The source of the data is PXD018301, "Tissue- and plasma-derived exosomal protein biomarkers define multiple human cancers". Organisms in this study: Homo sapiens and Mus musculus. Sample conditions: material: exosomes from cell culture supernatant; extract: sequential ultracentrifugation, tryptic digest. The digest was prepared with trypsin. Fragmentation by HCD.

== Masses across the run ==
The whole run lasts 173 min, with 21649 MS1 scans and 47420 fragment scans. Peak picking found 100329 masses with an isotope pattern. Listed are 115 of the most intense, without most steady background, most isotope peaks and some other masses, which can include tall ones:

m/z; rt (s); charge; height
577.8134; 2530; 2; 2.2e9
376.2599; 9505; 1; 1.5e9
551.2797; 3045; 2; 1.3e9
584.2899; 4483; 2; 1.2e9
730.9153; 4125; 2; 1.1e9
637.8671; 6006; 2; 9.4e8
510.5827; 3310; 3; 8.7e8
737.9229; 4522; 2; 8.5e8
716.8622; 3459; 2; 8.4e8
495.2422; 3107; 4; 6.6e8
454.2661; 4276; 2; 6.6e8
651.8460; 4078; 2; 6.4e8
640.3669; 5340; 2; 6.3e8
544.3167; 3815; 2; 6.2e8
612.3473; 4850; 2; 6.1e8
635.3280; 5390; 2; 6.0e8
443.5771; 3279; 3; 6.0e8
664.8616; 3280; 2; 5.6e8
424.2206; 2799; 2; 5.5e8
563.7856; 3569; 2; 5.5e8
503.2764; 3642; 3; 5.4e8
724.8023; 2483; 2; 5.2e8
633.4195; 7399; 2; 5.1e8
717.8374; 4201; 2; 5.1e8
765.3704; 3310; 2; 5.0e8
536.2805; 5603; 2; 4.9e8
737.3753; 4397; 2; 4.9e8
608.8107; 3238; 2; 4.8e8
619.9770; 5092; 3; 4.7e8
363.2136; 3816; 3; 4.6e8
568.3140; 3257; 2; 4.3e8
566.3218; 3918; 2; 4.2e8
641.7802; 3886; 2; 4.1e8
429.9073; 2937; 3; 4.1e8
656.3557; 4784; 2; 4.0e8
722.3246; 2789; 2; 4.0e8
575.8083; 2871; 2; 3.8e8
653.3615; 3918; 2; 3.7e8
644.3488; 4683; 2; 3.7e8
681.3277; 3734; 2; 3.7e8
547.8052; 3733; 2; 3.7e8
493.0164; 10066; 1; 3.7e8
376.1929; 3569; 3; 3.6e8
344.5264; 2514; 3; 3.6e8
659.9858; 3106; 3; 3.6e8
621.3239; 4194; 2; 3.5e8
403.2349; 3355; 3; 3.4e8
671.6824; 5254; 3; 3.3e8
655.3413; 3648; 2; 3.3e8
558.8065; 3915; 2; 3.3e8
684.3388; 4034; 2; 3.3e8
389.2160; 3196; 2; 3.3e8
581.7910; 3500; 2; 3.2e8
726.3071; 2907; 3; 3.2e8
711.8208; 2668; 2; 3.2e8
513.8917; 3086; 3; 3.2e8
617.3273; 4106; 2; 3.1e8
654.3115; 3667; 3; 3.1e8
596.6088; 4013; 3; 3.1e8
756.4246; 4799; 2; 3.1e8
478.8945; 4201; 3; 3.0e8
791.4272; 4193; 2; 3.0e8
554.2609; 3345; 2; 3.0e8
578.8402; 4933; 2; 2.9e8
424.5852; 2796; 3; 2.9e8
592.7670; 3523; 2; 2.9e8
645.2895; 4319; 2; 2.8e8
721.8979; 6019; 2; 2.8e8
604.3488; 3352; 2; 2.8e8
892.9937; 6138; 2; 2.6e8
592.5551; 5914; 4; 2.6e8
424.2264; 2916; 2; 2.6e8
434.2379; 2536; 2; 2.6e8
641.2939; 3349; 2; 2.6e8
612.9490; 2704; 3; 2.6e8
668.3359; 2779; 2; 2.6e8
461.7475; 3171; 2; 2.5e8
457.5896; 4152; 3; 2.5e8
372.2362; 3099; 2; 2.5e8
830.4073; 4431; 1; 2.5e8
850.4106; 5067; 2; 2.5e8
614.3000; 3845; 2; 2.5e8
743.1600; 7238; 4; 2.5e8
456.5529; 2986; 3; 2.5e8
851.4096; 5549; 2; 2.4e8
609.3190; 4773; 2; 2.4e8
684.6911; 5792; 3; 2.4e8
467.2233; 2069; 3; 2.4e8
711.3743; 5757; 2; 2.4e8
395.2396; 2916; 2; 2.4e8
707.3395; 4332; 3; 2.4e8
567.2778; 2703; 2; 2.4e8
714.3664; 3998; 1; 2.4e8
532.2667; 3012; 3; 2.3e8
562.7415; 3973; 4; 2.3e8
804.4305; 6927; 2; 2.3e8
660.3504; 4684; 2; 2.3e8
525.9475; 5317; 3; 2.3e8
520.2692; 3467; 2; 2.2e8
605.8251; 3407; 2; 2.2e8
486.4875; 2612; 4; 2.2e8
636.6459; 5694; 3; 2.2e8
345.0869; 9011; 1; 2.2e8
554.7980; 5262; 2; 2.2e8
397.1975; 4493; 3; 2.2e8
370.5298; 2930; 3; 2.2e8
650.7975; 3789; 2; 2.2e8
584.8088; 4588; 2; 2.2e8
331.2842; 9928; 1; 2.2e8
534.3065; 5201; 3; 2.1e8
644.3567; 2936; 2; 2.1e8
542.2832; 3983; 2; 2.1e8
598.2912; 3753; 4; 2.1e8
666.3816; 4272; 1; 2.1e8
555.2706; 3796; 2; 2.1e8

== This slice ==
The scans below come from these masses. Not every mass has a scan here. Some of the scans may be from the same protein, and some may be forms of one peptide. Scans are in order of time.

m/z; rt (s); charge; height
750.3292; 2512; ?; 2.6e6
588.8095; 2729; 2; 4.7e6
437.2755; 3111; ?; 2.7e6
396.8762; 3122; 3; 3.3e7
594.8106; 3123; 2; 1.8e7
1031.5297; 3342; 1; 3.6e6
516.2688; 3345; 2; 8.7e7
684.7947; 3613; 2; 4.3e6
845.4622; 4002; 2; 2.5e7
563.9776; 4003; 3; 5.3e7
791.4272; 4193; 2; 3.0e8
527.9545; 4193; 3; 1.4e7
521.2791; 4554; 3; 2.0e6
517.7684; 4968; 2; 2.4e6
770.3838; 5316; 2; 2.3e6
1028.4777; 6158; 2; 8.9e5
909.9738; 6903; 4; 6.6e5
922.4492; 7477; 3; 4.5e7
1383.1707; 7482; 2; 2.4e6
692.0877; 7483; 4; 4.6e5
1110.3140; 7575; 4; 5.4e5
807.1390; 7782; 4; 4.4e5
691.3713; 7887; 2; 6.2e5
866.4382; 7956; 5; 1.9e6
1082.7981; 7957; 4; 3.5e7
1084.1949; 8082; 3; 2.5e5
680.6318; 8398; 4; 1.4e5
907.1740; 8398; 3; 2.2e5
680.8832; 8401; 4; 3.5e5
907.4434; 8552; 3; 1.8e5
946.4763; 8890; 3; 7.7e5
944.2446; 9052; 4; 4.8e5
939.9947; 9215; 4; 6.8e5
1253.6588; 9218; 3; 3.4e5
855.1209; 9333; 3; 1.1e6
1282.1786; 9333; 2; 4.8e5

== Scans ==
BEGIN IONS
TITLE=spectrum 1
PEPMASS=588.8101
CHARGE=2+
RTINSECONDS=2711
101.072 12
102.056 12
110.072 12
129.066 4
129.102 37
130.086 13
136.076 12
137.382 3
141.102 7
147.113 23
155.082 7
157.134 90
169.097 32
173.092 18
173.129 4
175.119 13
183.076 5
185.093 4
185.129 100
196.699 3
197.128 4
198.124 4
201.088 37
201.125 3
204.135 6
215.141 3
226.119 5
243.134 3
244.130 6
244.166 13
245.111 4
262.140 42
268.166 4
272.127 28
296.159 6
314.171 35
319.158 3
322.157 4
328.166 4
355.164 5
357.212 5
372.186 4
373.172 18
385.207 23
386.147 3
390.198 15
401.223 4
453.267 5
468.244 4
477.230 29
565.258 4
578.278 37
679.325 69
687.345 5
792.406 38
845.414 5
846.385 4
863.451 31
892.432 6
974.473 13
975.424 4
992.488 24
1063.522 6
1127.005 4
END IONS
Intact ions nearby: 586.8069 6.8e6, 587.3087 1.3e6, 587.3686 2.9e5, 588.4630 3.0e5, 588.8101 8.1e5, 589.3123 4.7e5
Annotation: 147.113 = y1, 262.140 = y2, 390.198 = y3, 477.230 = y4, 578.278 = y5, 679.325 = y6, 792.406 = y7, 863.451 = y8, 992.488 = y9, 1063.522 = y10, 185.129 = b2, 314.171 = b3, 385.207 = b4, 129.102 = y1-H2O, 130.086 = y1-NH3, 244.130 = y2-H2O, 245.111 = y2-NH3, 372.186 = y3-H2O, 373.172 = y3-NH3, 974.473 = y9-H2O, 296.159 = b3-H2O, 157.134 = a2, 357.212 = a4, 173.092 = int(AE-CO), 183.076 = int(AE-H2O), 197.128 = int(LT-H2O), 201.088 = int(AE), 215.141 = int(LT), 272.127 = int(AEA), 101.072 = imm. Q, 102.056 = imm. E
Proposed sequence: LAEALTTSQN[Deamidated]K
Est. probability: 0.99
Protein: Inter-alpha-trypsin inhibitor heavy chain H4 (ITIH4, Q3T052, Bos taurus), a common contaminant

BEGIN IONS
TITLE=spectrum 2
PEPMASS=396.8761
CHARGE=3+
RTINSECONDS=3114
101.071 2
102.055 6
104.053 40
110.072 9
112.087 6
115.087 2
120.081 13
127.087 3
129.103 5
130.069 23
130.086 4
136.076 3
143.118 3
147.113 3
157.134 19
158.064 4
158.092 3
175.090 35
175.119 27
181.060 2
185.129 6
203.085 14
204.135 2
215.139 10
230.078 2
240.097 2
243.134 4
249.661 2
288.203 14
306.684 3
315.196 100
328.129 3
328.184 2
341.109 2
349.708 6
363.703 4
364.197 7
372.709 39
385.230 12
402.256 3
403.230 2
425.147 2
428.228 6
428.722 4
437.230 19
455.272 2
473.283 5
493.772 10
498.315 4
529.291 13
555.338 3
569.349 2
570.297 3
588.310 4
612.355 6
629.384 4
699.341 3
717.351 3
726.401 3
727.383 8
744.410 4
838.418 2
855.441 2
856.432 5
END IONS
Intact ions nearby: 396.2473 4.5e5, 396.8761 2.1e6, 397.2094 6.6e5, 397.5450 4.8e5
Annotation: 175.119 = y1, 402.256 = y3, 629.384 = y6, 315.196 = y6^2+, 744.410 = y7, 372.709 = y7^2+, 437.230 = y8^2+, 493.772 = y9^2+, 529.291 = y10^2+, 203.085 = b2, 158.092 = y1-NH3, 385.230 = y3-NH3, 498.315 = y4-NH3, 249.661 = y4-NH3^2+, 555.338 = y5-NH3, 612.355 = y6-NH3, 306.684 = y6-NH3^2+, 727.383 = y7-NH3, 364.197 = y7-NH3^2+, 855.441 = y8-H2O, 856.432 = y8-NH3, 428.228 = y8-H2O^2+, 175.090 = a2, 157.134 = int(AL-CO), 185.129 = int(AL), 215.139 = int(LE-CO), 230.078 = int(N[Deamidated]GG), 243.134 = int(LE), 102.055 = imm. E, 104.053 = imm. M, 112.087 = imm. R-NH3
Proposed sequence: MALEN[Deamidated]GGLARR
Est. probability: 0.99
Protein: Inter-alpha-trypsin inhibitor heavy chain H4 (ITIH4, Q3T052, Bos taurus), a common contaminant

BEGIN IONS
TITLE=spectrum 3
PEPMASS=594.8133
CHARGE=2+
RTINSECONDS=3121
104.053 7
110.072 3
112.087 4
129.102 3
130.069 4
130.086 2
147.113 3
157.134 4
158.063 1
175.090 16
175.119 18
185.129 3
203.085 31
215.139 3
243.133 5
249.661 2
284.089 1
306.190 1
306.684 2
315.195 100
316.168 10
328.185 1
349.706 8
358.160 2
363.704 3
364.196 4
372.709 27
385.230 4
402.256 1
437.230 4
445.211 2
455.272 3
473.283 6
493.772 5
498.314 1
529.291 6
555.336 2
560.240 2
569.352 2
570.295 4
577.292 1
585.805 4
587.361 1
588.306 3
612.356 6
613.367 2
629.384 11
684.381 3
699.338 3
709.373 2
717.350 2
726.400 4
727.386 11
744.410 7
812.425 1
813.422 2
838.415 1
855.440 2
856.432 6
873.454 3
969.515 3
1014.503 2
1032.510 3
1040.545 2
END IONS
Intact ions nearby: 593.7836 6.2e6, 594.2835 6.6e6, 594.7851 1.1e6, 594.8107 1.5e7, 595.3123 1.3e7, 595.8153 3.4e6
The same neutral mass as scan 2, at another charge and at about the same time. The peaks in common include that scan's y3, y6, y6^2+, y7, y7^2+, y8^2+, y9^2+ and y10^2+.
Annotation: 175.119 = y1, 402.256 = y3, 629.384 = y6, 315.195 = y6^2+, 744.410 = y7, 372.709 = y7^2+, 873.454 = y8, 437.230 = y8^2+, 493.772 = y9^2+, 529.291 = y10^2+, 203.085 = b2, 316.168 = b3, 445.211 = b4, 560.240 = b5, 1014.503 = b10, 385.230 = y3-NH3, 498.314 = y4-NH3, 555.336 = y5-NH3, 612.356 = y6-NH3, 306.684 = y6-NH3^2+, 727.386 = y7-NH3, 364.196 = y7-NH3^2+, 855.440 = y8-H2O, 856.432 = y8-NH3, 969.515 = y9-NH3, 1040.545 = y10-NH3, 175.090 = a2, 585.805 = p-H2O^2+, 157.134 = int(AL-CO), 185.129 = int(AL), 215.139 = int(LE-CO), 243.133 = int(LE), 358.160 = int(LEN[Deamidated]), 104.053 = imm. M, 112.087 = imm. R-NH3
Proposed sequence: MALEN[Deamidated]GGLARR
Est. probability: 0.99
Protein: Inter-alpha-trypsin inhibitor heavy chain H4 (ITIH4, Q3T052, Bos taurus), a common contaminant

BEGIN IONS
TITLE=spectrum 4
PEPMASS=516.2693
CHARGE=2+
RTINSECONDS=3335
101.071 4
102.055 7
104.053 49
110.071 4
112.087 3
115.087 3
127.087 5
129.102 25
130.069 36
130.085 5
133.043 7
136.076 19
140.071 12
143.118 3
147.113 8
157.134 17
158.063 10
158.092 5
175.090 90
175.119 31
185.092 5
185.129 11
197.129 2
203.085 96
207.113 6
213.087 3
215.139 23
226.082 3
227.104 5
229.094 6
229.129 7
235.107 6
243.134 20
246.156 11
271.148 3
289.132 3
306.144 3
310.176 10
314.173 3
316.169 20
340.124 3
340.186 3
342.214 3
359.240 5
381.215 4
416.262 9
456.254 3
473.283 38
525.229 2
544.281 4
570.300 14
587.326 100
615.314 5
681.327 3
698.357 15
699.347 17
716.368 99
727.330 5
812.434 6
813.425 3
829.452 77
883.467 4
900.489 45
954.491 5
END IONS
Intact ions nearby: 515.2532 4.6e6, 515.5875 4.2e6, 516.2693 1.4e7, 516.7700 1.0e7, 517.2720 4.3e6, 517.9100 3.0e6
Relative to scan 2, the neutral mass is about 157.08 Da lighter. Shared peaks include scan 2's b2 and y1. Shifted by that mass: scan 2's y7 to 587.326 (y6 here).
Annotation: 175.119 = y1, 246.156 = y2, 359.240 = y3, 416.262 = y4, 473.283 = y5, 587.326 = y6, 716.368 = y7, 829.452 = y8, 900.489 = y9, 203.085 = b2, 316.169 = b3, 158.092 = y1-NH3, 229.129 = y2-NH3, 342.214 = y3-NH3, 456.254 = y5-NH3, 570.300 = y6-NH3, 698.357 = y7-H2O, 699.347 = y7-NH3, 812.434 = y8-NH3, 883.467 = y9-NH3, 175.090 = a2, 157.134 = int(AL-CO), 185.129 = int(AL), 215.139 = int(LE-CO), 229.094 = int(NGG), 243.134 = int(LE), 314.173 = int(ALE), 102.055 = imm. E, 104.053 = imm. M, 112.087 = imm. R-NH3
Proposed sequence: MALENGGLAR
Est. probability: 0.99
Protein: Inter-alpha-trypsin inhibitor heavy chain H4 (ITIH4, Q3T052, Bos taurus), a common contaminant

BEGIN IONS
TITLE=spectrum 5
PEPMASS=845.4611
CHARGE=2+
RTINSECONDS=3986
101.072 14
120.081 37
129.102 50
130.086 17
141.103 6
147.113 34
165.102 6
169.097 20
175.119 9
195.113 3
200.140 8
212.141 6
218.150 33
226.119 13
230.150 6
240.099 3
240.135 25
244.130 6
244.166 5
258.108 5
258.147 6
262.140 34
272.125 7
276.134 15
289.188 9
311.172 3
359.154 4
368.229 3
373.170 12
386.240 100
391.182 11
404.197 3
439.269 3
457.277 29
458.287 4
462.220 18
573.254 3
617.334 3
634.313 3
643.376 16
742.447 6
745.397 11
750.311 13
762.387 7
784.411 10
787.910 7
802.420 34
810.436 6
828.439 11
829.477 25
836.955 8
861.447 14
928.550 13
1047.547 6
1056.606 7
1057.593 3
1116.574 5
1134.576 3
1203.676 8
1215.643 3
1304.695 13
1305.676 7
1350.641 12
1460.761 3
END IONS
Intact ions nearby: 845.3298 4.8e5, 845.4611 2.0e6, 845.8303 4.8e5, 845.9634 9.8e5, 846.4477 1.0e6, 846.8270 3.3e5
Annotation: 147.113 = y1, 218.150 = y2, 289.188 = y3, 386.240 = y4, 457.277 = y5, 643.376 = y7, 742.447 = y8, 829.477 = y9, 928.550 = y10, 1056.606 = y11, 1203.676 = y12, 1460.761 = y14, 230.150 = b2, 634.313 = b5, 762.387 = b6, 861.447 = b7, 1047.547 = b9, 1134.576 = b10, 617.334 = b11^2+, 1304.695 = b12, 129.102 = y1-H2O, 130.086 = y1-NH3, 200.140 = y2-H2O, 368.229 = y4-H2O, 212.141 = b2-H2O, 1116.574 = b10-H2O, 1215.643 = b11-H2O, 836.955 = p-NH3^2+, 141.103 = int(AP-CO), 169.097 = int(AP), 240.099 = int(EQ-H2O), 240.135 = int(APA), 258.108 = int(EQ), 258.147 = int(SVA), 276.134 = int(QF), 311.172 = int(APAA), 359.154 = int(TEQ), 101.072 = imm. Q, 120.081 = imm. F
Proposed sequence: KTEQFQVSVSVAPAAK
Est. probability: 0.99
Protein: Inter-alpha-trypsin inhibitor heavy chain H4 (ITIH4, Q3T052, Bos taurus), a common contaminant

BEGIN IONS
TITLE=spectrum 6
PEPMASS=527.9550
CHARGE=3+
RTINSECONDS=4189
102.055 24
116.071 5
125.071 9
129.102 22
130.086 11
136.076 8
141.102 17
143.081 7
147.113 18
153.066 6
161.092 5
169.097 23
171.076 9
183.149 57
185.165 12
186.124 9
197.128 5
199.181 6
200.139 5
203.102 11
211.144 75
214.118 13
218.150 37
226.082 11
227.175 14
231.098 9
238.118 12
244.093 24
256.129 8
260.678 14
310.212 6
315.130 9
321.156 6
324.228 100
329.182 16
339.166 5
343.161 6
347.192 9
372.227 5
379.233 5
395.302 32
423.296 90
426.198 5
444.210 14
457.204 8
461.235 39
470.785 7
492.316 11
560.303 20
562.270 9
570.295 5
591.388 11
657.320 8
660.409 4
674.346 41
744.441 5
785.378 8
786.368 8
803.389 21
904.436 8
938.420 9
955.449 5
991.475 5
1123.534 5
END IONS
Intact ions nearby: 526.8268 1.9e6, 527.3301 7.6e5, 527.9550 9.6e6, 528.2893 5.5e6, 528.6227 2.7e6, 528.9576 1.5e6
Annotation: 147.113 = y1, 218.150 = y2, 347.192 = y3, 461.235 = y4, 560.303 = y5, 674.346 = y6, 803.389 = y7, 904.436 = y8, 991.475 = y9, 211.144 = b2, 324.228 = b3, 423.296 = b4, 591.388 = b6, 129.102 = y1-H2O, 130.086 = y1-NH3, 200.139 = y2-H2O, 329.182 = y3-H2O, 444.210 = y4-NH3, 657.320 = y6-NH3, 785.378 = y7-H2O, 786.368 = y7-NH3, 660.409 = b7-H2O, 183.149 = a2, 395.302 = a4, 141.102 = int(PA-CO), 169.097 = int(PA), 186.124 = int(NV-CO), 197.128 = int(VP), 199.181 = int(LL-CO), 203.102 = int(TE-CO), 214.118 = int(NV), 226.082 = int(EN-H2O), 227.175 = int(LL), 231.098 = int(TE), 238.118 = int(PAS-H2O), 244.093 = int(EN), 256.129 = int(PAS), 310.212 = int(LVP), 315.130 = int(NEA), 343.161 = int(ENV), 457.204 = int(ENVN), 102.055 = imm. E
Proposed sequence: PLLVPASTENVNEAK
Est. probability: 0.99
Protein: Inter-alpha-trypsin inhibitor heavy chain H4 (ITIH4, Q3T052, Bos taurus), a common contaminant

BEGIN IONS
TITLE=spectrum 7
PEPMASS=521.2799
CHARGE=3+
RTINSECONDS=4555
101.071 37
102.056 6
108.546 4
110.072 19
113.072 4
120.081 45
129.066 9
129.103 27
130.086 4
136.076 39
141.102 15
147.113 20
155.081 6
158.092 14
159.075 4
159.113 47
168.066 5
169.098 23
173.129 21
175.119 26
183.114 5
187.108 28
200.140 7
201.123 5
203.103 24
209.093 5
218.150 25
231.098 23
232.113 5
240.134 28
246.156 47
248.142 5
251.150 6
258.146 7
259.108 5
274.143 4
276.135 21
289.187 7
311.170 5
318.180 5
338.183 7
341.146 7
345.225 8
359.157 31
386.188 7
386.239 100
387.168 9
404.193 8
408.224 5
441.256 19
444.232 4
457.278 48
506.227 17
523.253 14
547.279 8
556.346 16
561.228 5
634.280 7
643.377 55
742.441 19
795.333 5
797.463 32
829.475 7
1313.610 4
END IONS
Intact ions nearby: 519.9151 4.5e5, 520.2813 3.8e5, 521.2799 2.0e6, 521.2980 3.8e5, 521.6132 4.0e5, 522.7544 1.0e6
Against scan 5, this peptide measures about 128.09 Da lighter. Shared peaks include scan 5's y1, y2, y3, y4, y5, y7, y8 and y9. Shifted by that mass: that scan's b5 to 506.227 (b4 here).
Annotation: 147.113 = y1, 218.150 = y2, 289.187 = y3, 386.239 = y4, 457.278 = y5, 556.346 = y6, 643.377 = y7, 742.441 = y8, 829.475 = y9, 231.098 = b2, 359.157 = b3, 506.227 = b4, 634.280 = b5, 129.103 = y1-H2O, 130.086 = y1-NH3, 200.140 = y2-H2O, 201.123 = y2-NH3, 341.146 = b3-H2O, 203.103 = a2, 141.102 = int(AP-CO), 159.113 = int(VS-CO), 169.098 = int(AP), 187.108 = int(VS), 240.134 = int(APA), 248.142 = int(QF-CO), 258.146 = int(SVA), 276.135 = int(QF), 311.170 = int(APAA), 404.193 = int(QFQ), 101.071 = imm. Q, 102.056 = imm. E, 120.081 = imm. F
Proposed sequence: TEQFQVSVSVAPAAK
Est. probability: 0.99
Protein: Inter-alpha-trypsin inhibitor heavy chain H4 (ITIH4, Q3T052, Bos taurus), a common contaminant

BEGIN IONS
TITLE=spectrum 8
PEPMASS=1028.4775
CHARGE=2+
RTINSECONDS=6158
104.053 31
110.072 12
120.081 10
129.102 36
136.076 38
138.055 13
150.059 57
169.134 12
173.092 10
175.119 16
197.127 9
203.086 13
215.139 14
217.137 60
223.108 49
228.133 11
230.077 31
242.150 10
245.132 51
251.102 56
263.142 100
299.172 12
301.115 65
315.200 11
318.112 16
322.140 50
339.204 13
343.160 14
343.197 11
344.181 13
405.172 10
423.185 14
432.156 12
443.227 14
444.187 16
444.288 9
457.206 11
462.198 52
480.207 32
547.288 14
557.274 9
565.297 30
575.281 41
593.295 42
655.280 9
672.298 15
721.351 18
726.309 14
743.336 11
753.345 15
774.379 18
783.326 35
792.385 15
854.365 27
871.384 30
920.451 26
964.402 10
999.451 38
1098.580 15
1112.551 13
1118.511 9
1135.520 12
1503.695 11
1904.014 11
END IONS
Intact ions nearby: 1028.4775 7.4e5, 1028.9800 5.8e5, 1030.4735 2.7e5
Annotation: 150.059 = y1, 263.142 = y2, 251.102 = b2, 322.140 = b3, 423.185 = b4, 480.207 = b5, 593.295 = b6, 721.351 = b7, 792.385 = b8, 920.451 = b9, 1135.520 = b12, 245.132 = y2-H2O, 405.172 = b4-H2O, 462.198 = b5-H2O, 575.281 = b6-H2O, 774.379 = b8-H2O, 1118.511 = b12-NH3, 223.108 = a2, 565.297 = a6, 173.092 = int(AT), 203.086 = int(AM), 228.133 = int(NI), 230.077 = int(ND), 242.150 = int(IQ), 299.172 = int(GIQ), 301.115 = int(NDA), 318.112 = int(DAM), 343.160 = int(IND), 343.197 = int(ATGI), 432.156 = int(NDAM), 443.227 = int(TNIN), 457.206 = int(NIND), 104.053 = imm. M, 136.076 = imm. Y
Proposed sequence: SYATGIQAQGGTNINDAMLM
Est. probability: 0.99
Protein: Inter-alpha-trypsin inhibitor heavy chain H4 (ITIH4, Q3T052, Bos taurus), a common contaminant

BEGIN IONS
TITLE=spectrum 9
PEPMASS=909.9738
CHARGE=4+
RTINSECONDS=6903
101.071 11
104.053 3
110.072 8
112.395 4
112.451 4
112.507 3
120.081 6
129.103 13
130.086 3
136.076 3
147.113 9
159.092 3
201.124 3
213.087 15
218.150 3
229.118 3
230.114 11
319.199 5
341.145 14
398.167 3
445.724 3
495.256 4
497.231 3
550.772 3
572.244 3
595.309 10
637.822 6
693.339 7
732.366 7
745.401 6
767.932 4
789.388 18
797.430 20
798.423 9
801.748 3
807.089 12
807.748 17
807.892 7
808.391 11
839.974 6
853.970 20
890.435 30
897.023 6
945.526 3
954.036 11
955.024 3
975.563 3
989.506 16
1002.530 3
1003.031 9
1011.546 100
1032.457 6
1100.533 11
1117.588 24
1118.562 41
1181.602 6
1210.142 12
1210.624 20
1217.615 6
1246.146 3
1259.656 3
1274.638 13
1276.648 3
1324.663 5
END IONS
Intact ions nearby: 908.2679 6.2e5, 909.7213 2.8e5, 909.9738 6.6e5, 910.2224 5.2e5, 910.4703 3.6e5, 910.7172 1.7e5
Annotation: 147.113 = y1, 218.150 = y2, 319.199 = y3, 595.309 = y5, 732.366 = y6, 789.388 = y7, 890.435 = y8, 445.724 = y8^2+, 989.506 = y9, 495.256 = y9^2+, 1217.615 = y11, 1274.638 = y12, 637.822 = y12^2+, 807.892 = y15^2+, 797.430 = b13^2+, 853.970 = b14^2+, 954.036 = b16^2+, 1011.546 = b17^2+, 1117.588 = b19^2+, 745.401 = b19^3+, 1181.602 = b20^2+, 807.089 = b21^3+, 1259.656 = b22^2+, 129.103 = y1-H2O, 130.086 = y1-NH3, 201.124 = y2-NH3, 1100.533 = y10-H2O, 550.772 = y10-H2O^2+, 693.339 = y13-NH3^2+, 945.526 = b16-NH3^2+, 1002.530 = b17-H2O^2+, 1003.031 = b17-NH3^2+, 213.087 = int(DP), 229.118 = int(DL), 341.145 = int(PDQ), 398.167 = int(PDQG), 101.071 = imm. Q, 110.072 = imm. H, 120.081 = imm. F, 808.391 = y15^2+ M+1
Proposed sequence: LC[Carbamidomethyl]VDLRRPQELVNLLSDPDQGVEVTGHFETAK selected as M+1
Est. probability: 0.99
Protein: Inter-alpha-trypsin inhibitor heavy chain H4 (ITIH4, Q3T052, Bos taurus), a common contaminant

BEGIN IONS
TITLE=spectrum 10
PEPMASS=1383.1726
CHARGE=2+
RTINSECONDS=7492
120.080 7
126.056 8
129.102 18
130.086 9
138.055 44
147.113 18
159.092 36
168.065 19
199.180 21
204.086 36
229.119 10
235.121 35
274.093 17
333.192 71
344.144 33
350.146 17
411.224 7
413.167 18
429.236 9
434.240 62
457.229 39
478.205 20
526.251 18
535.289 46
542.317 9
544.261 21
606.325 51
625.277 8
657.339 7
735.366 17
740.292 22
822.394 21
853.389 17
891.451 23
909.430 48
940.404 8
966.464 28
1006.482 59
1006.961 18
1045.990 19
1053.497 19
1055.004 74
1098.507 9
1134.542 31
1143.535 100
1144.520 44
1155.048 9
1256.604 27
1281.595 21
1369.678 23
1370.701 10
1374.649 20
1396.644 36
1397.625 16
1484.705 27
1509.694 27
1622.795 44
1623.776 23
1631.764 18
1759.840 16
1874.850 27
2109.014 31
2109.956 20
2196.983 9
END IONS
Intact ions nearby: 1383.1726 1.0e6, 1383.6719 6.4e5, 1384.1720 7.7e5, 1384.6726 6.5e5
Annotation: 147.113 = y1, 333.192 = y2, 434.240 = y3, 535.289 = y4, 606.325 = y5, 735.366 = y6, 822.394 = y7, 909.430 = y8, 1143.535 = y10, 1256.604 = y11, 1369.678 = y12, 1484.705 = y13, 1631.764 = y14, 1759.840 = y15, 1874.850 = y16, 2109.014 = y18, 1055.004 = y18^2+, 1098.507 = y19^2+, 1155.048 = y20^2+, 457.229 = b4, 657.339 = b6, 891.451 = b8, 1006.482 = b9, 1134.542 = b10, 1281.595 = b11, 1396.644 = b12, 1509.694 = b13, 1622.795 = b14, 129.102 = y1-H2O, 130.086 = y1-NH3, 1045.990 = y18-H2O^2+, 199.180 = a2, 429.236 = a4, 1374.649 = p-NH3^2+, 229.119 = int(LD), 344.144 = int(LDD), 350.146 = int(PHD), 478.205 = int(PHDQ), 740.292 = int(PHDQFD), 120.080 = imm. F, 159.092 = imm. W
Proposed sequence: ILDDLSPHDQFDLISFSSEATTWK
Est. probability: 0.99
Protein: Inter-alpha-trypsin inhibitor heavy chain H4 (ITIH4, Q3T052, Bos taurus), a common contaminant

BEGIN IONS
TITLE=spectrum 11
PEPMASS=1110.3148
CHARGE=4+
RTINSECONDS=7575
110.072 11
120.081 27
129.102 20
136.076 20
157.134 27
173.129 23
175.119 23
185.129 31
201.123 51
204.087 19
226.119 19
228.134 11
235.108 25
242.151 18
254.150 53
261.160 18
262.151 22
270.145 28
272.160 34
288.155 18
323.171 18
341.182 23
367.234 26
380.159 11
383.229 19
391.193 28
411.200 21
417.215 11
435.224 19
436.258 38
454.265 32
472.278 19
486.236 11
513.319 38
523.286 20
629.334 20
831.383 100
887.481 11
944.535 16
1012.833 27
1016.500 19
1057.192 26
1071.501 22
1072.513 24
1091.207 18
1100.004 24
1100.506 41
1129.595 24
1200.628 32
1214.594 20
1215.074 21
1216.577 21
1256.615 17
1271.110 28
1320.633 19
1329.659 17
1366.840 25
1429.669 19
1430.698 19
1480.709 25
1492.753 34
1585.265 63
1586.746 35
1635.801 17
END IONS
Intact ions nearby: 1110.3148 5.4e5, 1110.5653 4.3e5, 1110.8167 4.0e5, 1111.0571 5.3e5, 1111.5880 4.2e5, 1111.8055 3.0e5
Annotation: 175.119 = y1, 262.151 = y2, 391.193 = y3, 831.383 = y7, 1016.500 = y8, 1216.577 = y10, 1100.004 = y19^2+, 1214.594 = y21^2+, 1271.110 = y22^2+, 1320.633 = y23^2+, 1429.669 = y25^2+, 1585.265 = y28^2+, 1057.192 = y28^3+, 1635.801 = y29^2+, 185.129 = b2, 272.160 = b3, 472.278 = b5, 254.150 = b3-H2O, 367.234 = b4-H2O, 454.265 = b5-H2O, 157.134 = a2, 173.129 = int(LS-CO), 201.123 = int(LS), 228.134 = int(QV), 235.108 = int(SF), 270.145 = int(SLS-H2O), 288.155 = int(SLS), 435.224 = int(SFVT), 629.334 = int(PLTSMV), 120.081 = imm. F, 136.076 = imm. Y, 1100.506 = y19^2+ M+1
Proposed sequence: ALSLSLSYSFVTPLTSMVITKPEGQEQSQVAEK[Carbamidomethyl]PVEDESR
Est. probability: 0.40
Protein: Inter-alpha-trypsin inhibitor heavy chain H4 (ITIH4, Q3T052, Bos taurus), a common contaminant, if the peptide is right

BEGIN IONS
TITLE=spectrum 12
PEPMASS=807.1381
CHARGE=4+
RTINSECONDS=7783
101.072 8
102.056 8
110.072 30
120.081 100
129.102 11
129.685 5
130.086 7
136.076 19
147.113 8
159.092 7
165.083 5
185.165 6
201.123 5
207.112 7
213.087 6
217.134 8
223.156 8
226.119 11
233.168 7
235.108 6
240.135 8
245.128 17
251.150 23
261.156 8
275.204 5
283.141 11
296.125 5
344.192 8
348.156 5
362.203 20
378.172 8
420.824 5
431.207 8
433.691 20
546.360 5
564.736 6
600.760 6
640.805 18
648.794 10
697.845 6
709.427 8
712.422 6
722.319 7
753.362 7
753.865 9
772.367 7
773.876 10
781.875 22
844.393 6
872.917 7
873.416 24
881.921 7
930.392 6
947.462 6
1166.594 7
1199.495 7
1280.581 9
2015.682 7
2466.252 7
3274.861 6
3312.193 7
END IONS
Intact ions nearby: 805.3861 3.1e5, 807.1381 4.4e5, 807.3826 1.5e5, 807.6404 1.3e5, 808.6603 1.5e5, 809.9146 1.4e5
Annotation: 147.113 = y1, 261.156 = y2, 362.203 = y3, 844.393 = y7, 251.150 = b2, 640.805 = b10^2+, 753.362 = b12^2+, 781.875 = b13^2+, 129.102 = y1-H2O, 130.086 = y1-NH3, 344.192 = y3-H2O, 872.917 = b15-H2O^2+, 223.156 = a2, 201.123 = int(IS), 207.112 = int(SF-CO), 226.119 = int(PQ), 235.108 = int(SF), 283.141 = int(PQG), 101.072 = imm. Q, 102.056 = imm. E, 110.072 = imm. H, 120.081 = imm. F, 753.865 = b12^2+ M+1
Proposed sequence: HLQM[Oxidation]DIHIFEPQGISFLETESTFM[Oxidation]TNK
Est. probability: 0.35
Protein: Inter-alpha-trypsin inhibitor heavy chain H4 (ITIH4, Q3T052, Bos taurus), a common contaminant, if the peptide is right

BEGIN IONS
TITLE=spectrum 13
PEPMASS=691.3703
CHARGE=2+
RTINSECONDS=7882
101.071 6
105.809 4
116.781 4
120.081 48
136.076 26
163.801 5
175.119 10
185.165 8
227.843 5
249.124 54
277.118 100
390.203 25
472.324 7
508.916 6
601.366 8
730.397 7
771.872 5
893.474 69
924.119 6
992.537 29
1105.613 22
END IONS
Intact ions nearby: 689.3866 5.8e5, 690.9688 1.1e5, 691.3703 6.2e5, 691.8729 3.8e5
Annotation: 175.119 = y1, 472.324 = y4, 601.366 = y5, 893.474 = y7, 992.537 = y8, 1105.613 = y9, 277.118 = b2, 390.203 = b3, 249.124 = a2, 120.081 = imm. F, 136.076 = imm. Y
Proposed sequence: FELVYEELLAR
Est. probability: 0.99
Protein: Inter-alpha-trypsin inhibitor heavy chain H4 (ITIH4, Q3T052, Bos taurus), a common contaminant

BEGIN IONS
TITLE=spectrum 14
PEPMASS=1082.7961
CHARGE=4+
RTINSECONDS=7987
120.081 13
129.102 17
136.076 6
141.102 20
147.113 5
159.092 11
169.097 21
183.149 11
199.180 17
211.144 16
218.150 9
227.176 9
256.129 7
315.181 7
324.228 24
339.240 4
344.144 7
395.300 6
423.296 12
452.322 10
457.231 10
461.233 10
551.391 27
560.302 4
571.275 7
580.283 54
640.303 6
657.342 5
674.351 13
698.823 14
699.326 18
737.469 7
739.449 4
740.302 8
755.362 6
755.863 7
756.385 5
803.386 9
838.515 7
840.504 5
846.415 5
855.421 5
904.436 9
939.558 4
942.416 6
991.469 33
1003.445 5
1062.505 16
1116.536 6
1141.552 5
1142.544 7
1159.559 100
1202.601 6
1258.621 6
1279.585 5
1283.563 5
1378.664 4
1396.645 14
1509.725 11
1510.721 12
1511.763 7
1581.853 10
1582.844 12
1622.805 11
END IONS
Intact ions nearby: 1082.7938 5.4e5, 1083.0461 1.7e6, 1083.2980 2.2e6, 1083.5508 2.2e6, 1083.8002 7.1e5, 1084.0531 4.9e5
Compared with scan 10, the neutral mass is about 1562.82 Da heavier. Recurring here: that scan's b4, b6, b12, b13, b14 and y1.
Annotation: 147.113 = y1, 218.150 = y2, 461.233 = y4, 560.302 = y5, 674.351 = y6, 803.386 = y7, 904.436 = y8, 991.469 = y9, 1062.505 = y10, 1159.559 = y11, 580.283 = y11^2+, 1258.621 = y12, 1581.853 = y15, 227.176 = b2, 457.231 = b4, 657.342 = b6, 1396.645 = b12, 698.823 = b12^2+, 1509.725 = b13, 755.362 = b13^2+, 1622.805 = b14, 855.421 = b15^2+, 129.102 = y1-H2O, 1141.552 = y11-H2O, 1142.544 = y11-NH3, 571.275 = y11-H2O^2+, 1116.536 = b10-H2O, 846.415 = b15-H2O^2+, 199.180 = a2, 141.102 = int(PA-CO), 169.097 = int(PA), 183.149 = int(PL-CO), 211.144 = int(PL), 256.129 = int(PAS), 315.181 = int(WK), 324.228 = int(PLL), 339.240 = int(KPL), 344.144 = int(LDD), 423.296 = int(PLLV), 452.322 = int(KPLL), 740.302 = int(PHDQFD), 120.081 = imm. F, 159.092 = imm. W, 699.326 = b12^2+ M+1, 755.863 = b13^2+ M+1, 1510.721 = b13 M+1, 1582.844 = y15 M+1
Proposed sequence: ILDDLSPHDQFDLISFSSEATTWKPLLVPASTENVNEAK
Est. probability: 0.99
Protein: Inter-alpha-trypsin inhibitor heavy chain H4 (ITIH4, Q3T052, Bos taurus), a common contaminant

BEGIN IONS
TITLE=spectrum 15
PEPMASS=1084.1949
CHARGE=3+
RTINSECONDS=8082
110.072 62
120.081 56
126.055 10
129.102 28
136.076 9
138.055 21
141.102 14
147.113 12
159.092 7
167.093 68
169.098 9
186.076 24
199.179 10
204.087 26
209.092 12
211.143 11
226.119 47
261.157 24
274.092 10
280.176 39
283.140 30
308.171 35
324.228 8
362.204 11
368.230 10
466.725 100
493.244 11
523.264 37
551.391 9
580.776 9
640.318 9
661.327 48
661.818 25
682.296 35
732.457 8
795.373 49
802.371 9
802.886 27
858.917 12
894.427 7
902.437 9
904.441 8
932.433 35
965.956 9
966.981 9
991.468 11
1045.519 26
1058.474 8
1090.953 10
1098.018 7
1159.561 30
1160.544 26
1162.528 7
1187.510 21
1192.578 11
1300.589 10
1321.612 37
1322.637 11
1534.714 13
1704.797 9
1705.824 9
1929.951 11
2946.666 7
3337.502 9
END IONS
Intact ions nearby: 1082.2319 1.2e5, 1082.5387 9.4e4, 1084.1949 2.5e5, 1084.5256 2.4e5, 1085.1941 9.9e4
Annotation: 147.113 = y1, 261.157 = y2, 362.204 = y3, 493.244 = y4, 640.318 = y5, 1058.474 = y9, 1187.510 = y10, 1300.589 = y11, 1534.714 = y13, 1704.797 = y15, 1929.951 = y17, 308.171 = b2, 682.296 = b5, 795.373 = b6, 932.433 = b7, 466.725 = b7^2+, 1045.519 = b8, 523.264 = b8^2+, 1192.578 = b9, 1321.612 = b10, 661.327 = b10^2+, 858.917 = b14^2+, 902.437 = b15^2+, 129.102 = y1-H2O, 966.981 = b16-H2O^2+, 167.093 = a1, 280.176 = a2, 904.441 = a7, 226.119 = int(PQ), 283.140 = int(PQG), 110.072 = imm. H, 120.081 = imm. F
Proposed sequence: H[Carbamidomethyl]LQMDIHIFEPQGISFLETESTFMTNK
Est. probability: 0.50
Lower-ranked matches: [Carbamidomethyl]-HLQMDIHIFEPQGISFLETESTFMTNK - 0.20
Protein: Inter-alpha-trypsin inhibitor heavy chain H4 (ITIH4, Q3T052, Bos taurus), a common contaminant, if the peptide is right

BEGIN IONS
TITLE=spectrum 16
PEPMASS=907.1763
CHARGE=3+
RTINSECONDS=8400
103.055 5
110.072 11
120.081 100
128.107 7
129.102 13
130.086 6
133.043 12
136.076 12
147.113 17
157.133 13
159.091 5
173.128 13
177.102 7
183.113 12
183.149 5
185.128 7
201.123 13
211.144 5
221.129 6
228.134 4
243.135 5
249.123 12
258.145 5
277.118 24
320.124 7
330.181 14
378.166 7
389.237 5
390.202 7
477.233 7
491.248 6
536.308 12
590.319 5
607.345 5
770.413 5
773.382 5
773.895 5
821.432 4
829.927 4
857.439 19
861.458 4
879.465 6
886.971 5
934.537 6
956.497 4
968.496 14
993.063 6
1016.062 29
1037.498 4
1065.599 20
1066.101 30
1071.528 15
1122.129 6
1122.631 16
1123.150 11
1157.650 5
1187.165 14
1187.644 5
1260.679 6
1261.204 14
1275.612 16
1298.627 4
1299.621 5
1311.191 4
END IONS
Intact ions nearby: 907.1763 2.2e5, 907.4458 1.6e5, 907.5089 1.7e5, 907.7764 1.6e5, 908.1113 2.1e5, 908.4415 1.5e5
Annotation: 147.113 = y1, 934.537 = y16^2+, 1016.062 = y17^2+, 1065.599 = y18^2+, 1122.129 = y19^2+, 201.123 = b2, 477.233 = b4, 590.319 = b5, 129.102 = y1-H2O, 130.086 = y1-NH3, 183.113 = b2-H2O, 330.181 = b3-H2O, 173.128 = a2, 378.166 = int(TFE), 390.202 = int(FEL), 491.248 = int(TFEL), 110.072 = imm. H, 120.081 = imm. F, 136.076 = imm. Y, 1066.101 = y18^2+ M+1, 1122.631 = y19^2+ M+1
Proposed sequence: VTFELVYEELLARHLGAYELLLK
Est. probability: 0.90
Protein: Inter-alpha-trypsin inhibitor heavy chain H4 (ITIH4, Q3T052, Bos taurus), a common contaminant

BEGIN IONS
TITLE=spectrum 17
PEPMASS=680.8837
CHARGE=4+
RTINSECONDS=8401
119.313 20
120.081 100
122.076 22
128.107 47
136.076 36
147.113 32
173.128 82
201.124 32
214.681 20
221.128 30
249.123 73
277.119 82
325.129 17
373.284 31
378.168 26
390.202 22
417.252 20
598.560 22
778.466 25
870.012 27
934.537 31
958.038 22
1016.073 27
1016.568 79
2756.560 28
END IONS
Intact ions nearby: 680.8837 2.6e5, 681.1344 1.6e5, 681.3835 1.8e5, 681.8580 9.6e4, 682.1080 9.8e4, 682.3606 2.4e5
Annotation: 147.113 = y1, 373.284 = y3, 778.466 = y6, 870.012 = y15^2+, 934.537 = y16^2+, 1016.073 = y17^2+, 201.124 = b2, 173.128 = a2, 221.128 = int(TF-CO), 249.123 = int(TF), 277.119 = int(FE), 378.168 = int(TFE), 390.202 = int(FEL), 120.081 = imm. F, 136.076 = imm. Y, 1016.568 = y17^2+ M+1
Proposed sequence: VTFELVYEELLARHLGAYELLLK selected as M+1
Est. probability: 0.90
Protein: Inter-alpha-trypsin inhibitor heavy chain H4 (ITIH4, Q3T052, Bos taurus), a common contaminant

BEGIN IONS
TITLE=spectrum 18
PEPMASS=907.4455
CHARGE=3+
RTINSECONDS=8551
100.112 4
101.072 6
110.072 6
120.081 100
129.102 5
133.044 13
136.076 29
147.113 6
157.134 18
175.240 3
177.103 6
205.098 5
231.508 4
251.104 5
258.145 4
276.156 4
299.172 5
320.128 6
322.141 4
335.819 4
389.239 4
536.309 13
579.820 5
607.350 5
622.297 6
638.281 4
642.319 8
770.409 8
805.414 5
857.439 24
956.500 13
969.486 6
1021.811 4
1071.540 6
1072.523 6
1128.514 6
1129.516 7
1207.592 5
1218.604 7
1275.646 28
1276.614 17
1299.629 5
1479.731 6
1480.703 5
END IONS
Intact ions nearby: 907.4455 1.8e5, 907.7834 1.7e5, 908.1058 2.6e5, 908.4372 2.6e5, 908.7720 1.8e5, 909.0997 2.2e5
Annotation: 147.113 = y1, 276.156 = y2, 389.239 = y3, 536.309 = y4, 607.350 = y5, 770.409 = y6, 857.439 = y7, 956.500 = y8, 1071.540 = y9, 1218.604 = y10, 1275.646 = y11, 1479.731 = y13, 299.172 = b3, 1128.514 = b10, 129.102 = y1-H2O, 258.145 = y2-H2O, 157.134 = a2, 177.103 = int(GF-CO), 205.098 = int(GF), 251.104 = int(SY), 322.141 = int(SYA), 101.072 = imm. Q, 110.072 = imm. H, 120.081 = imm. F, 133.044 = imm. C(cam), 136.076 = imm. Y, 1129.516 = b10 M+1
Proposed sequence: AINGQHSLFC[Carbamidomethyl]LGFGFDVSYAFLEK
Est. probability: 0.99
Protein: Inter-alpha-trypsin inhibitor heavy chain H4 (ITIH4, Q3T052, Bos taurus), a common contaminant

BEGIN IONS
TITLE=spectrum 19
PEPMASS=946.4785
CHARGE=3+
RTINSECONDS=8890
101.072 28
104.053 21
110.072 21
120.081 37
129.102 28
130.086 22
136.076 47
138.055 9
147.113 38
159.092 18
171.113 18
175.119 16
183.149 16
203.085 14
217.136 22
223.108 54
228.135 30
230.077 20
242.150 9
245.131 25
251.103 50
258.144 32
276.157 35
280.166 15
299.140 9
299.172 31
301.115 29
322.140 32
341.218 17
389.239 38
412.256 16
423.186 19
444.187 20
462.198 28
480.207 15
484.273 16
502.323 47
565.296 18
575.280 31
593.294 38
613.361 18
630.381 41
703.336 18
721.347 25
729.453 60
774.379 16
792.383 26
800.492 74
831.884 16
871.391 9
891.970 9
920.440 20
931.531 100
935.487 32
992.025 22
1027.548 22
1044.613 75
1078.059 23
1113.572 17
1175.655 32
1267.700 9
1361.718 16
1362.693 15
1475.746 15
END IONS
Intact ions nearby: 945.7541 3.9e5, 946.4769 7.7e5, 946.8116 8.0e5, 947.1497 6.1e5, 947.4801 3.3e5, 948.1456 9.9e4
Relative to scan 8, the neutral mass is about 781.47 Da heavier. The peaks in common include that scan's b2, b3, b4, b5, b6, b7, b8 and b9. Shifted by that mass: scan 8's y1 to 931.531 (y8 here), y2 to 1044.613 (y9 here).
Annotation: 147.113 = y1, 276.157 = y2, 389.239 = y3, 502.323 = y4, 630.381 = y5, 729.453 = y6, 800.492 = y7, 931.531 = y8, 1044.613 = y9, 1175.655 = y10, 1361.718 = y12, 1475.746 = y13, 251.103 = b2, 322.140 = b3, 423.186 = b4, 480.207 = b5, 593.294 = b6, 721.347 = b7, 792.383 = b8, 920.440 = b9, 129.102 = y1-H2O, 130.086 = y1-NH3, 258.144 = y2-H2O, 613.361 = y5-NH3, 462.198 = b5-H2O, 575.280 = b6-H2O, 703.336 = b7-H2O, 774.379 = b8-H2O, 223.108 = a2, 565.296 = a6, 171.113 = int(GI), 203.085 = int(AM), 217.136 = int(ML-CO), 228.135 = int(NI), 230.077 = int(ND), 242.150 = int(IQ), 245.131 = int(ML), 299.172 = int(GIQ), 301.115 = int(NDA), 341.218 = int(VQL), 412.256 = int(AVQL), 101.072 = imm. Q, 104.053 = imm. M, 136.076 = imm. Y
Proposed sequence: SYATGIQAQGGTNINDAMLMAVQLLEK
Est. probability: 0.99
Protein: Inter-alpha-trypsin inhibitor heavy chain H4 (ITIH4, Q3T052, Bos taurus), a common contaminant

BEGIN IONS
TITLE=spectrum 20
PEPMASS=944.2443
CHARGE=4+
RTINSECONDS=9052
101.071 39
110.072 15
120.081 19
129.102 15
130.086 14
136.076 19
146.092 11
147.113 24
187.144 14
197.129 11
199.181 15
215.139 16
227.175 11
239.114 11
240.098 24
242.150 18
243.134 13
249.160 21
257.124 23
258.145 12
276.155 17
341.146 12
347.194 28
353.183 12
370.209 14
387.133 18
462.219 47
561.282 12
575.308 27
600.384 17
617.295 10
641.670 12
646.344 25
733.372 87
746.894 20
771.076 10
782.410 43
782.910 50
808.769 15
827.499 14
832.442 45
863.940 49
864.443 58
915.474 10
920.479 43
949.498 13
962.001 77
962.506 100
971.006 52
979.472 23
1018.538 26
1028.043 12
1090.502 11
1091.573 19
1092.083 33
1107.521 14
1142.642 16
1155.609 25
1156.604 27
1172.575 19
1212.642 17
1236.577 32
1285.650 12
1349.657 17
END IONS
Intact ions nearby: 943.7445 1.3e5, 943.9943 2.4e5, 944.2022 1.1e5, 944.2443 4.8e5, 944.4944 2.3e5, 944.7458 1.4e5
Annotation: 147.113 = y1, 276.155 = y2, 347.194 = y3, 462.219 = y4, 575.308 = y5, 646.344 = y6, 733.372 = y7, 832.442 = y8, 979.472 = y9, 1107.521 = y10, 1236.577 = y11, 1349.657 = y12, 561.282 = b4, 746.894 = b11^2+, 782.410 = b12^2+, 863.940 = b13^2+, 920.479 = b14^2+, 971.006 = b15^2+, 1091.573 = b17^2+, 1155.609 = b18^2+, 129.102 = y1-H2O, 130.086 = y1-NH3, 258.145 = y2-H2O, 915.474 = y9-CH4SO, 1090.502 = y10-NH3, 1172.575 = y11-CH4SO, 962.001 = b15-H2O^2+, 1018.538 = b16-H2O^2+, 249.160 = a2, 187.144 = int(LT-CO), 197.129 = int(LT-H2O), 199.181 = int(LL-CO), 215.139 = int(LT), 227.175 = int(LL), 242.150 = int(IQ), 243.134 = int(IE), 257.124 = int(QQ), 370.209 = int(IQQ), 101.071 = imm. Q, 110.072 = imm. H, 120.081 = imm. F, 136.076 = imm. Y, 782.910 = b12^2+ M+1, 864.443 = b13^2+ M+1, 962.506 = b15-H2O^2+ M+1, 1092.083 = b17^2+ M+1
Proposed sequence: YIFHSFIERLWAYLTIQQLLEQM[Oxidation]VSALDAEK selected as M+2
Est. probability: 0.98
Protein: Inter-alpha-trypsin inhibitor heavy chain H4 (ITIH4, Q3T052, Bos taurus), a common contaminant

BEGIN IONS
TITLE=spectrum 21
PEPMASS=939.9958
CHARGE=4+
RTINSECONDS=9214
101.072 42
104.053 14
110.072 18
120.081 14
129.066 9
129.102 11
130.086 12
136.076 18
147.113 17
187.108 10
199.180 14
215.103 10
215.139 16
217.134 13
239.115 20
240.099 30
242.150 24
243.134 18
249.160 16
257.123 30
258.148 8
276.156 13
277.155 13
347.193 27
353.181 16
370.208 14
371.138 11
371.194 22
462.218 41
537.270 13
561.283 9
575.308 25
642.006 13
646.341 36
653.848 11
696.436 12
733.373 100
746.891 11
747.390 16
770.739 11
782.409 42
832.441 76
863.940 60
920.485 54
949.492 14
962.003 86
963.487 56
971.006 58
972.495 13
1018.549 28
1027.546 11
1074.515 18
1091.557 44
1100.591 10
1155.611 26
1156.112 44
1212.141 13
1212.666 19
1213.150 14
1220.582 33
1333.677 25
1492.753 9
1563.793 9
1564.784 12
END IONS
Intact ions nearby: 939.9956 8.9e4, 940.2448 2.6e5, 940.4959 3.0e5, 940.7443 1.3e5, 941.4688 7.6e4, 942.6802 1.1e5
Annotation: 147.113 = y1, 276.156 = y2, 347.193 = y3, 462.218 = y4, 575.308 = y5, 646.341 = y6, 733.373 = y7, 832.441 = y8, 963.487 = y9, 1220.582 = y11, 1333.677 = y12, 277.155 = b2, 561.283 = b4, 653.848 = b10^2+, 746.891 = b11^2+, 1563.793 = b12, 782.409 = b12^2+, 863.940 = b13^2+, 920.485 = b14^2+, 971.006 = b15^2+, 1027.546 = b16^2+, 1155.611 = b18^2+, 770.739 = b18^3+, 1212.141 = b19^2+, 129.102 = y1-H2O, 130.086 = y1-NH3, 258.148 = y2-H2O, 1074.515 = y10-NH3, 537.270 = y10-H2O^2+, 962.003 = b15-H2O^2+, 1018.549 = b16-H2O^2+, 249.160 = a2, 187.108 = int(VS), 215.139 = int(LT), 242.150 = int(IQ), 243.134 = int(IE), 257.123 = int(QQ), 353.181 = int(LEQ-H2O), 370.208 = int(IQQ), 371.194 = int(LEQ), 101.072 = imm. Q, 104.053 = imm. M, 110.072 = imm. H, 120.081 = imm. F, 136.076 = imm. Y, 747.390 = b11^2+ M+1, 1156.112 = b18^2+ M+1, 1564.784 = b12 M+1
Proposed sequence: YIFHSFIERLWAYLTIQQLLEQMVSALDAEK selected as M+1
Est. probability: 0.99
Protein: Inter-alpha-trypsin inhibitor heavy chain H4 (ITIH4, Q3T052, Bos taurus), a common contaminant

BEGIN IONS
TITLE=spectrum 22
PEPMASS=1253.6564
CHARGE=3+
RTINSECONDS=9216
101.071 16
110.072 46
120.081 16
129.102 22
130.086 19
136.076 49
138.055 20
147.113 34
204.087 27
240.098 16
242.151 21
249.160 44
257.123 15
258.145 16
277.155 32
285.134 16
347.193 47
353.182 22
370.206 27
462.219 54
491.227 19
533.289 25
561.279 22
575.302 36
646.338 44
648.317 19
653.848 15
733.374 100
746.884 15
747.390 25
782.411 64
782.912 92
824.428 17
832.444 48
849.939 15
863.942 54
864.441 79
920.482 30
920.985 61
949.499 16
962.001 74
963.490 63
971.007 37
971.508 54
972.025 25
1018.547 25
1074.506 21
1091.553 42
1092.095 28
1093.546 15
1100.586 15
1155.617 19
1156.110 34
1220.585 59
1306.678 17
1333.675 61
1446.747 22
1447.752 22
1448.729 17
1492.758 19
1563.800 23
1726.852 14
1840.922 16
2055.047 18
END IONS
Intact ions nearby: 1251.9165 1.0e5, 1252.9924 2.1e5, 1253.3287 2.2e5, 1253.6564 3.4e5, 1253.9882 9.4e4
Annotation: 147.113 = y1, 347.193 = y3, 462.219 = y4, 575.302 = y5, 646.338 = y6, 733.374 = y7, 832.444 = y8, 963.490 = y9, 1091.553 = y10, 1220.585 = y11, 1333.675 = y12, 1446.747 = y13, 277.155 = b2, 561.279 = b4, 648.317 = b5, 1306.678 = b10, 653.848 = b10^2+, 1492.758 = b11, 746.884 = b11^2+, 1563.800 = b12, 782.411 = b12^2+, 1726.852 = b13, 863.942 = b13^2+, 920.482 = b14^2+, 971.007 = b15^2+, 1155.617 = b18^2+, 129.102 = y1-H2O, 130.086 = y1-NH3, 258.145 = y2-H2O, 1074.506 = y10-NH3, 962.001 = b15-H2O^2+, 1018.547 = b16-H2O^2+, 249.160 = a2, 533.289 = a4, 242.151 = int(IQ), 257.123 = int(QQ), 285.134 = int(FH), 370.206 = int(IQQ), 101.071 = imm. Q, 110.072 = imm. H, 120.081 = imm. F, 136.076 = imm. Y, 747.390 = b11^2+ M+1, 782.912 = b12^2+ M+1, 864.441 = b13^2+ M+1, 920.985 = b14^2+ M+1, 971.508 = b15^2+ M+1, 1156.110 = b18^2+ M+1, 1447.752 = y13 M+1
Proposed sequence: YIFHSFIERLWAYLTIQQLLEQMVSALDAEK selected as M+3
Est. probability: 0.95
Protein: Inter-alpha-trypsin inhibitor heavy chain H4 (ITIH4, Q3T052, Bos taurus), a common contaminant

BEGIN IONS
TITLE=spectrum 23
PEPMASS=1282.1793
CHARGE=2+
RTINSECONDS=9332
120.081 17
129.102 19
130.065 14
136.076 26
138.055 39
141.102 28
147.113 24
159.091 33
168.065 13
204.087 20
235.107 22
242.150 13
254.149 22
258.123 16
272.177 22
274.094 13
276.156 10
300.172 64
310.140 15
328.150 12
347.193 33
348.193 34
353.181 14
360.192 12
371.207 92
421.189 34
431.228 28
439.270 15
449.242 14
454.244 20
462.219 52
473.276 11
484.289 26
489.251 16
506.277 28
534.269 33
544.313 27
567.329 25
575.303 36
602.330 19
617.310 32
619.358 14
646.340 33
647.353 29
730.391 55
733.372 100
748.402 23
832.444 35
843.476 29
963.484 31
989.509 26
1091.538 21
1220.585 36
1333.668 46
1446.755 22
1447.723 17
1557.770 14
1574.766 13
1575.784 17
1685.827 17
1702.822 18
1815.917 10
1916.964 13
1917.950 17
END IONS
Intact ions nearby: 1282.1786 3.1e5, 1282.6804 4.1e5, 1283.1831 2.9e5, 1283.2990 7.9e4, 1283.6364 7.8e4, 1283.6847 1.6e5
Annotation: 147.113 = y1, 276.156 = y2, 347.193 = y3, 462.219 = y4, 575.303 = y5, 646.340 = y6, 733.372 = y7, 832.444 = y8, 963.484 = y9, 1091.538 = y10, 1220.585 = y11, 1333.668 = y12, 1446.755 = y13, 300.172 = b2, 371.207 = b3, 534.269 = b4, 647.353 = b5, 748.402 = b6, 129.102 = y1-H2O, 1557.770 = y14-NH3, 1685.827 = y15-NH3, 730.391 = b6-H2O, 843.476 = b7-H2O, 272.177 = a2, 506.277 = a4, 619.358 = a5, 235.107 = int(AY), 242.150 = int(IQ), 258.123 = int(WA), 348.193 = int(AYL), 421.189 = int(WAY), 449.242 = int(AYLT), 136.076 = imm. Y, 159.091 = imm. W
Proposed sequence: LWAYLTIQQLLEQMVSALDAEK
Est. probability: 0.99
Protein: Inter-alpha-trypsin inhibitor heavy chain H4 (ITIH4, Q3T052, Bos taurus), a common contaminant

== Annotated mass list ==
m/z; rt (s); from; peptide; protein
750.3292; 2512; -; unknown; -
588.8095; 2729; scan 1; LAEALTTSQN[Deamidated]K; ITIH4 of Bos taurus, a contaminant
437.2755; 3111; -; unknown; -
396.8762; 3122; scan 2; MALEN[Deamidated]GGLARR; ITIH4 of Bos taurus, a contaminant
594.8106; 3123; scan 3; MALEN[Deamidated]GGLARR; ITIH4 of Bos taurus, a contaminant
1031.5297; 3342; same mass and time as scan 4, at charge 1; MALENGGLAR; ITIH4 of Bos taurus, a contaminant
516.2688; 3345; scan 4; MALENGGLAR; ITIH4 of Bos taurus, a contaminant
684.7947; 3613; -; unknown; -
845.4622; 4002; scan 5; KTEQFQVSVSVAPAAK; ITIH4 of Bos taurus, a contaminant
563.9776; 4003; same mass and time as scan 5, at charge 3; KTEQFQVSVSVAPAAK; ITIH4 of Bos taurus, a contaminant
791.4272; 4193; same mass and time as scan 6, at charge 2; PLLVPASTENVNEAK; ITIH4 of Bos taurus, a contaminant
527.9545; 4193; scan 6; PLLVPASTENVNEAK; ITIH4 of Bos taurus, a contaminant
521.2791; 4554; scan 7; TEQFQVSVSVAPAAK; ITIH4 of Bos taurus, a contaminant
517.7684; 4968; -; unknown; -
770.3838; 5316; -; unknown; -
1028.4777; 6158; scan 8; SYATGIQAQGGTNINDAMLM; ITIH4 of Bos taurus, a contaminant
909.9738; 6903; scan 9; LC[Carbamidomethyl]VDLRRPQELVNLLSDPDQGVEVTGHFETAK selected as M+1; ITIH4 of Bos taurus, a contaminant
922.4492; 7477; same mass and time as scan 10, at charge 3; ILDDLSPHDQFDLISFSSEATTWK; ITIH4 of Bos taurus, a contaminant
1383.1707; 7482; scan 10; ILDDLSPHDQFDLISFSSEATTWK; ITIH4 of Bos taurus, a contaminant
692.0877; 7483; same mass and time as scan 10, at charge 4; ILDDLSPHDQFDLISFSSEATTWK; ITIH4 of Bos taurus, a contaminant
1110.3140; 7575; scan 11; ALSLSLSYSFVTPLTSMVITKPEGQEQSQVAEK[Carbamidomethyl]PVEDESR (only a guess); ITIH4 of Bos taurus, a contaminant, if the peptide is right
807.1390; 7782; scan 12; HLQM[Oxidation]DIHIFEPQGISFLETESTFM[Oxidation]TNK (only a guess); ITIH4 of Bos taurus, a contaminant, if the peptide is right
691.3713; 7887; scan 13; FELVYEELLAR; ITIH4 of Bos taurus, a contaminant
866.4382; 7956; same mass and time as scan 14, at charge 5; ILDDLSPHDQFDLISFSSEATTWKPLLVPASTENVNEAK; ITIH4 of Bos taurus, a contaminant
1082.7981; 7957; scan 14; ILDDLSPHDQFDLISFSSEATTWKPLLVPASTENVNEAK; ITIH4 of Bos taurus, a contaminant
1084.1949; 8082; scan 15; H[Carbamidomethyl]LQMDIHIFEPQGISFLETESTFMTNK (uncertain); ITIH4 of Bos taurus, a contaminant, if the peptide is right
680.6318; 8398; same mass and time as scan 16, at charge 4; VTFELVYEELLARHLGAYELLLK; ITIH4 of Bos taurus, a contaminant
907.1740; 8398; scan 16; VTFELVYEELLARHLGAYELLLK; ITIH4 of Bos taurus, a contaminant
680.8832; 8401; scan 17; VTFELVYEELLARHLGAYELLLK selected as M+1; ITIH4 of Bos taurus, a contaminant
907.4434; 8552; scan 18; AINGQHSLFC[Carbamidomethyl]LGFGFDVSYAFLEK; ITIH4 of Bos taurus, a contaminant
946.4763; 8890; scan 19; SYATGIQAQGGTNINDAMLMAVQLLEK; ITIH4 of Bos taurus, a contaminant
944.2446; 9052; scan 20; YIFHSFIERLWAYLTIQQLLEQM[Oxidation]VSALDAEK selected as M+2; ITIH4 of Bos taurus, a contaminant
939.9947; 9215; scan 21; YIFHSFIERLWAYLTIQQLLEQMVSALDAEK selected as M+1; ITIH4 of Bos taurus, a contaminant
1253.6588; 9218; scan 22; YIFHSFIERLWAYLTIQQLLEQMVSALDAEK selected as M+3; ITIH4 of Bos taurus, a contaminant
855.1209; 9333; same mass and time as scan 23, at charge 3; LWAYLTIQQLLEQMVSALDAEK; ITIH4 of Bos taurus, a contaminant
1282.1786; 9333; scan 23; LWAYLTIQQLLEQMVSALDAEK; ITIH4 of Bos taurus, a contaminant

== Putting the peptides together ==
- Scans 1, 2, 3, 4, 5, 6, 7, 8, 9, 10, 13, 14, 16, 17, 18, 19, 20, 21, 22 and 23: 16 peptides of Inter-alpha-trypsin inhibitor heavy chain H4 (ITIH4, Q3T052, Bos taurus), a common contaminant. These scans cover residues 125-163, 199-209, 301-366, 406-440, 539-569 and 732-763 of its 916 residues. Scans 11, 12 and 15 may belong here too.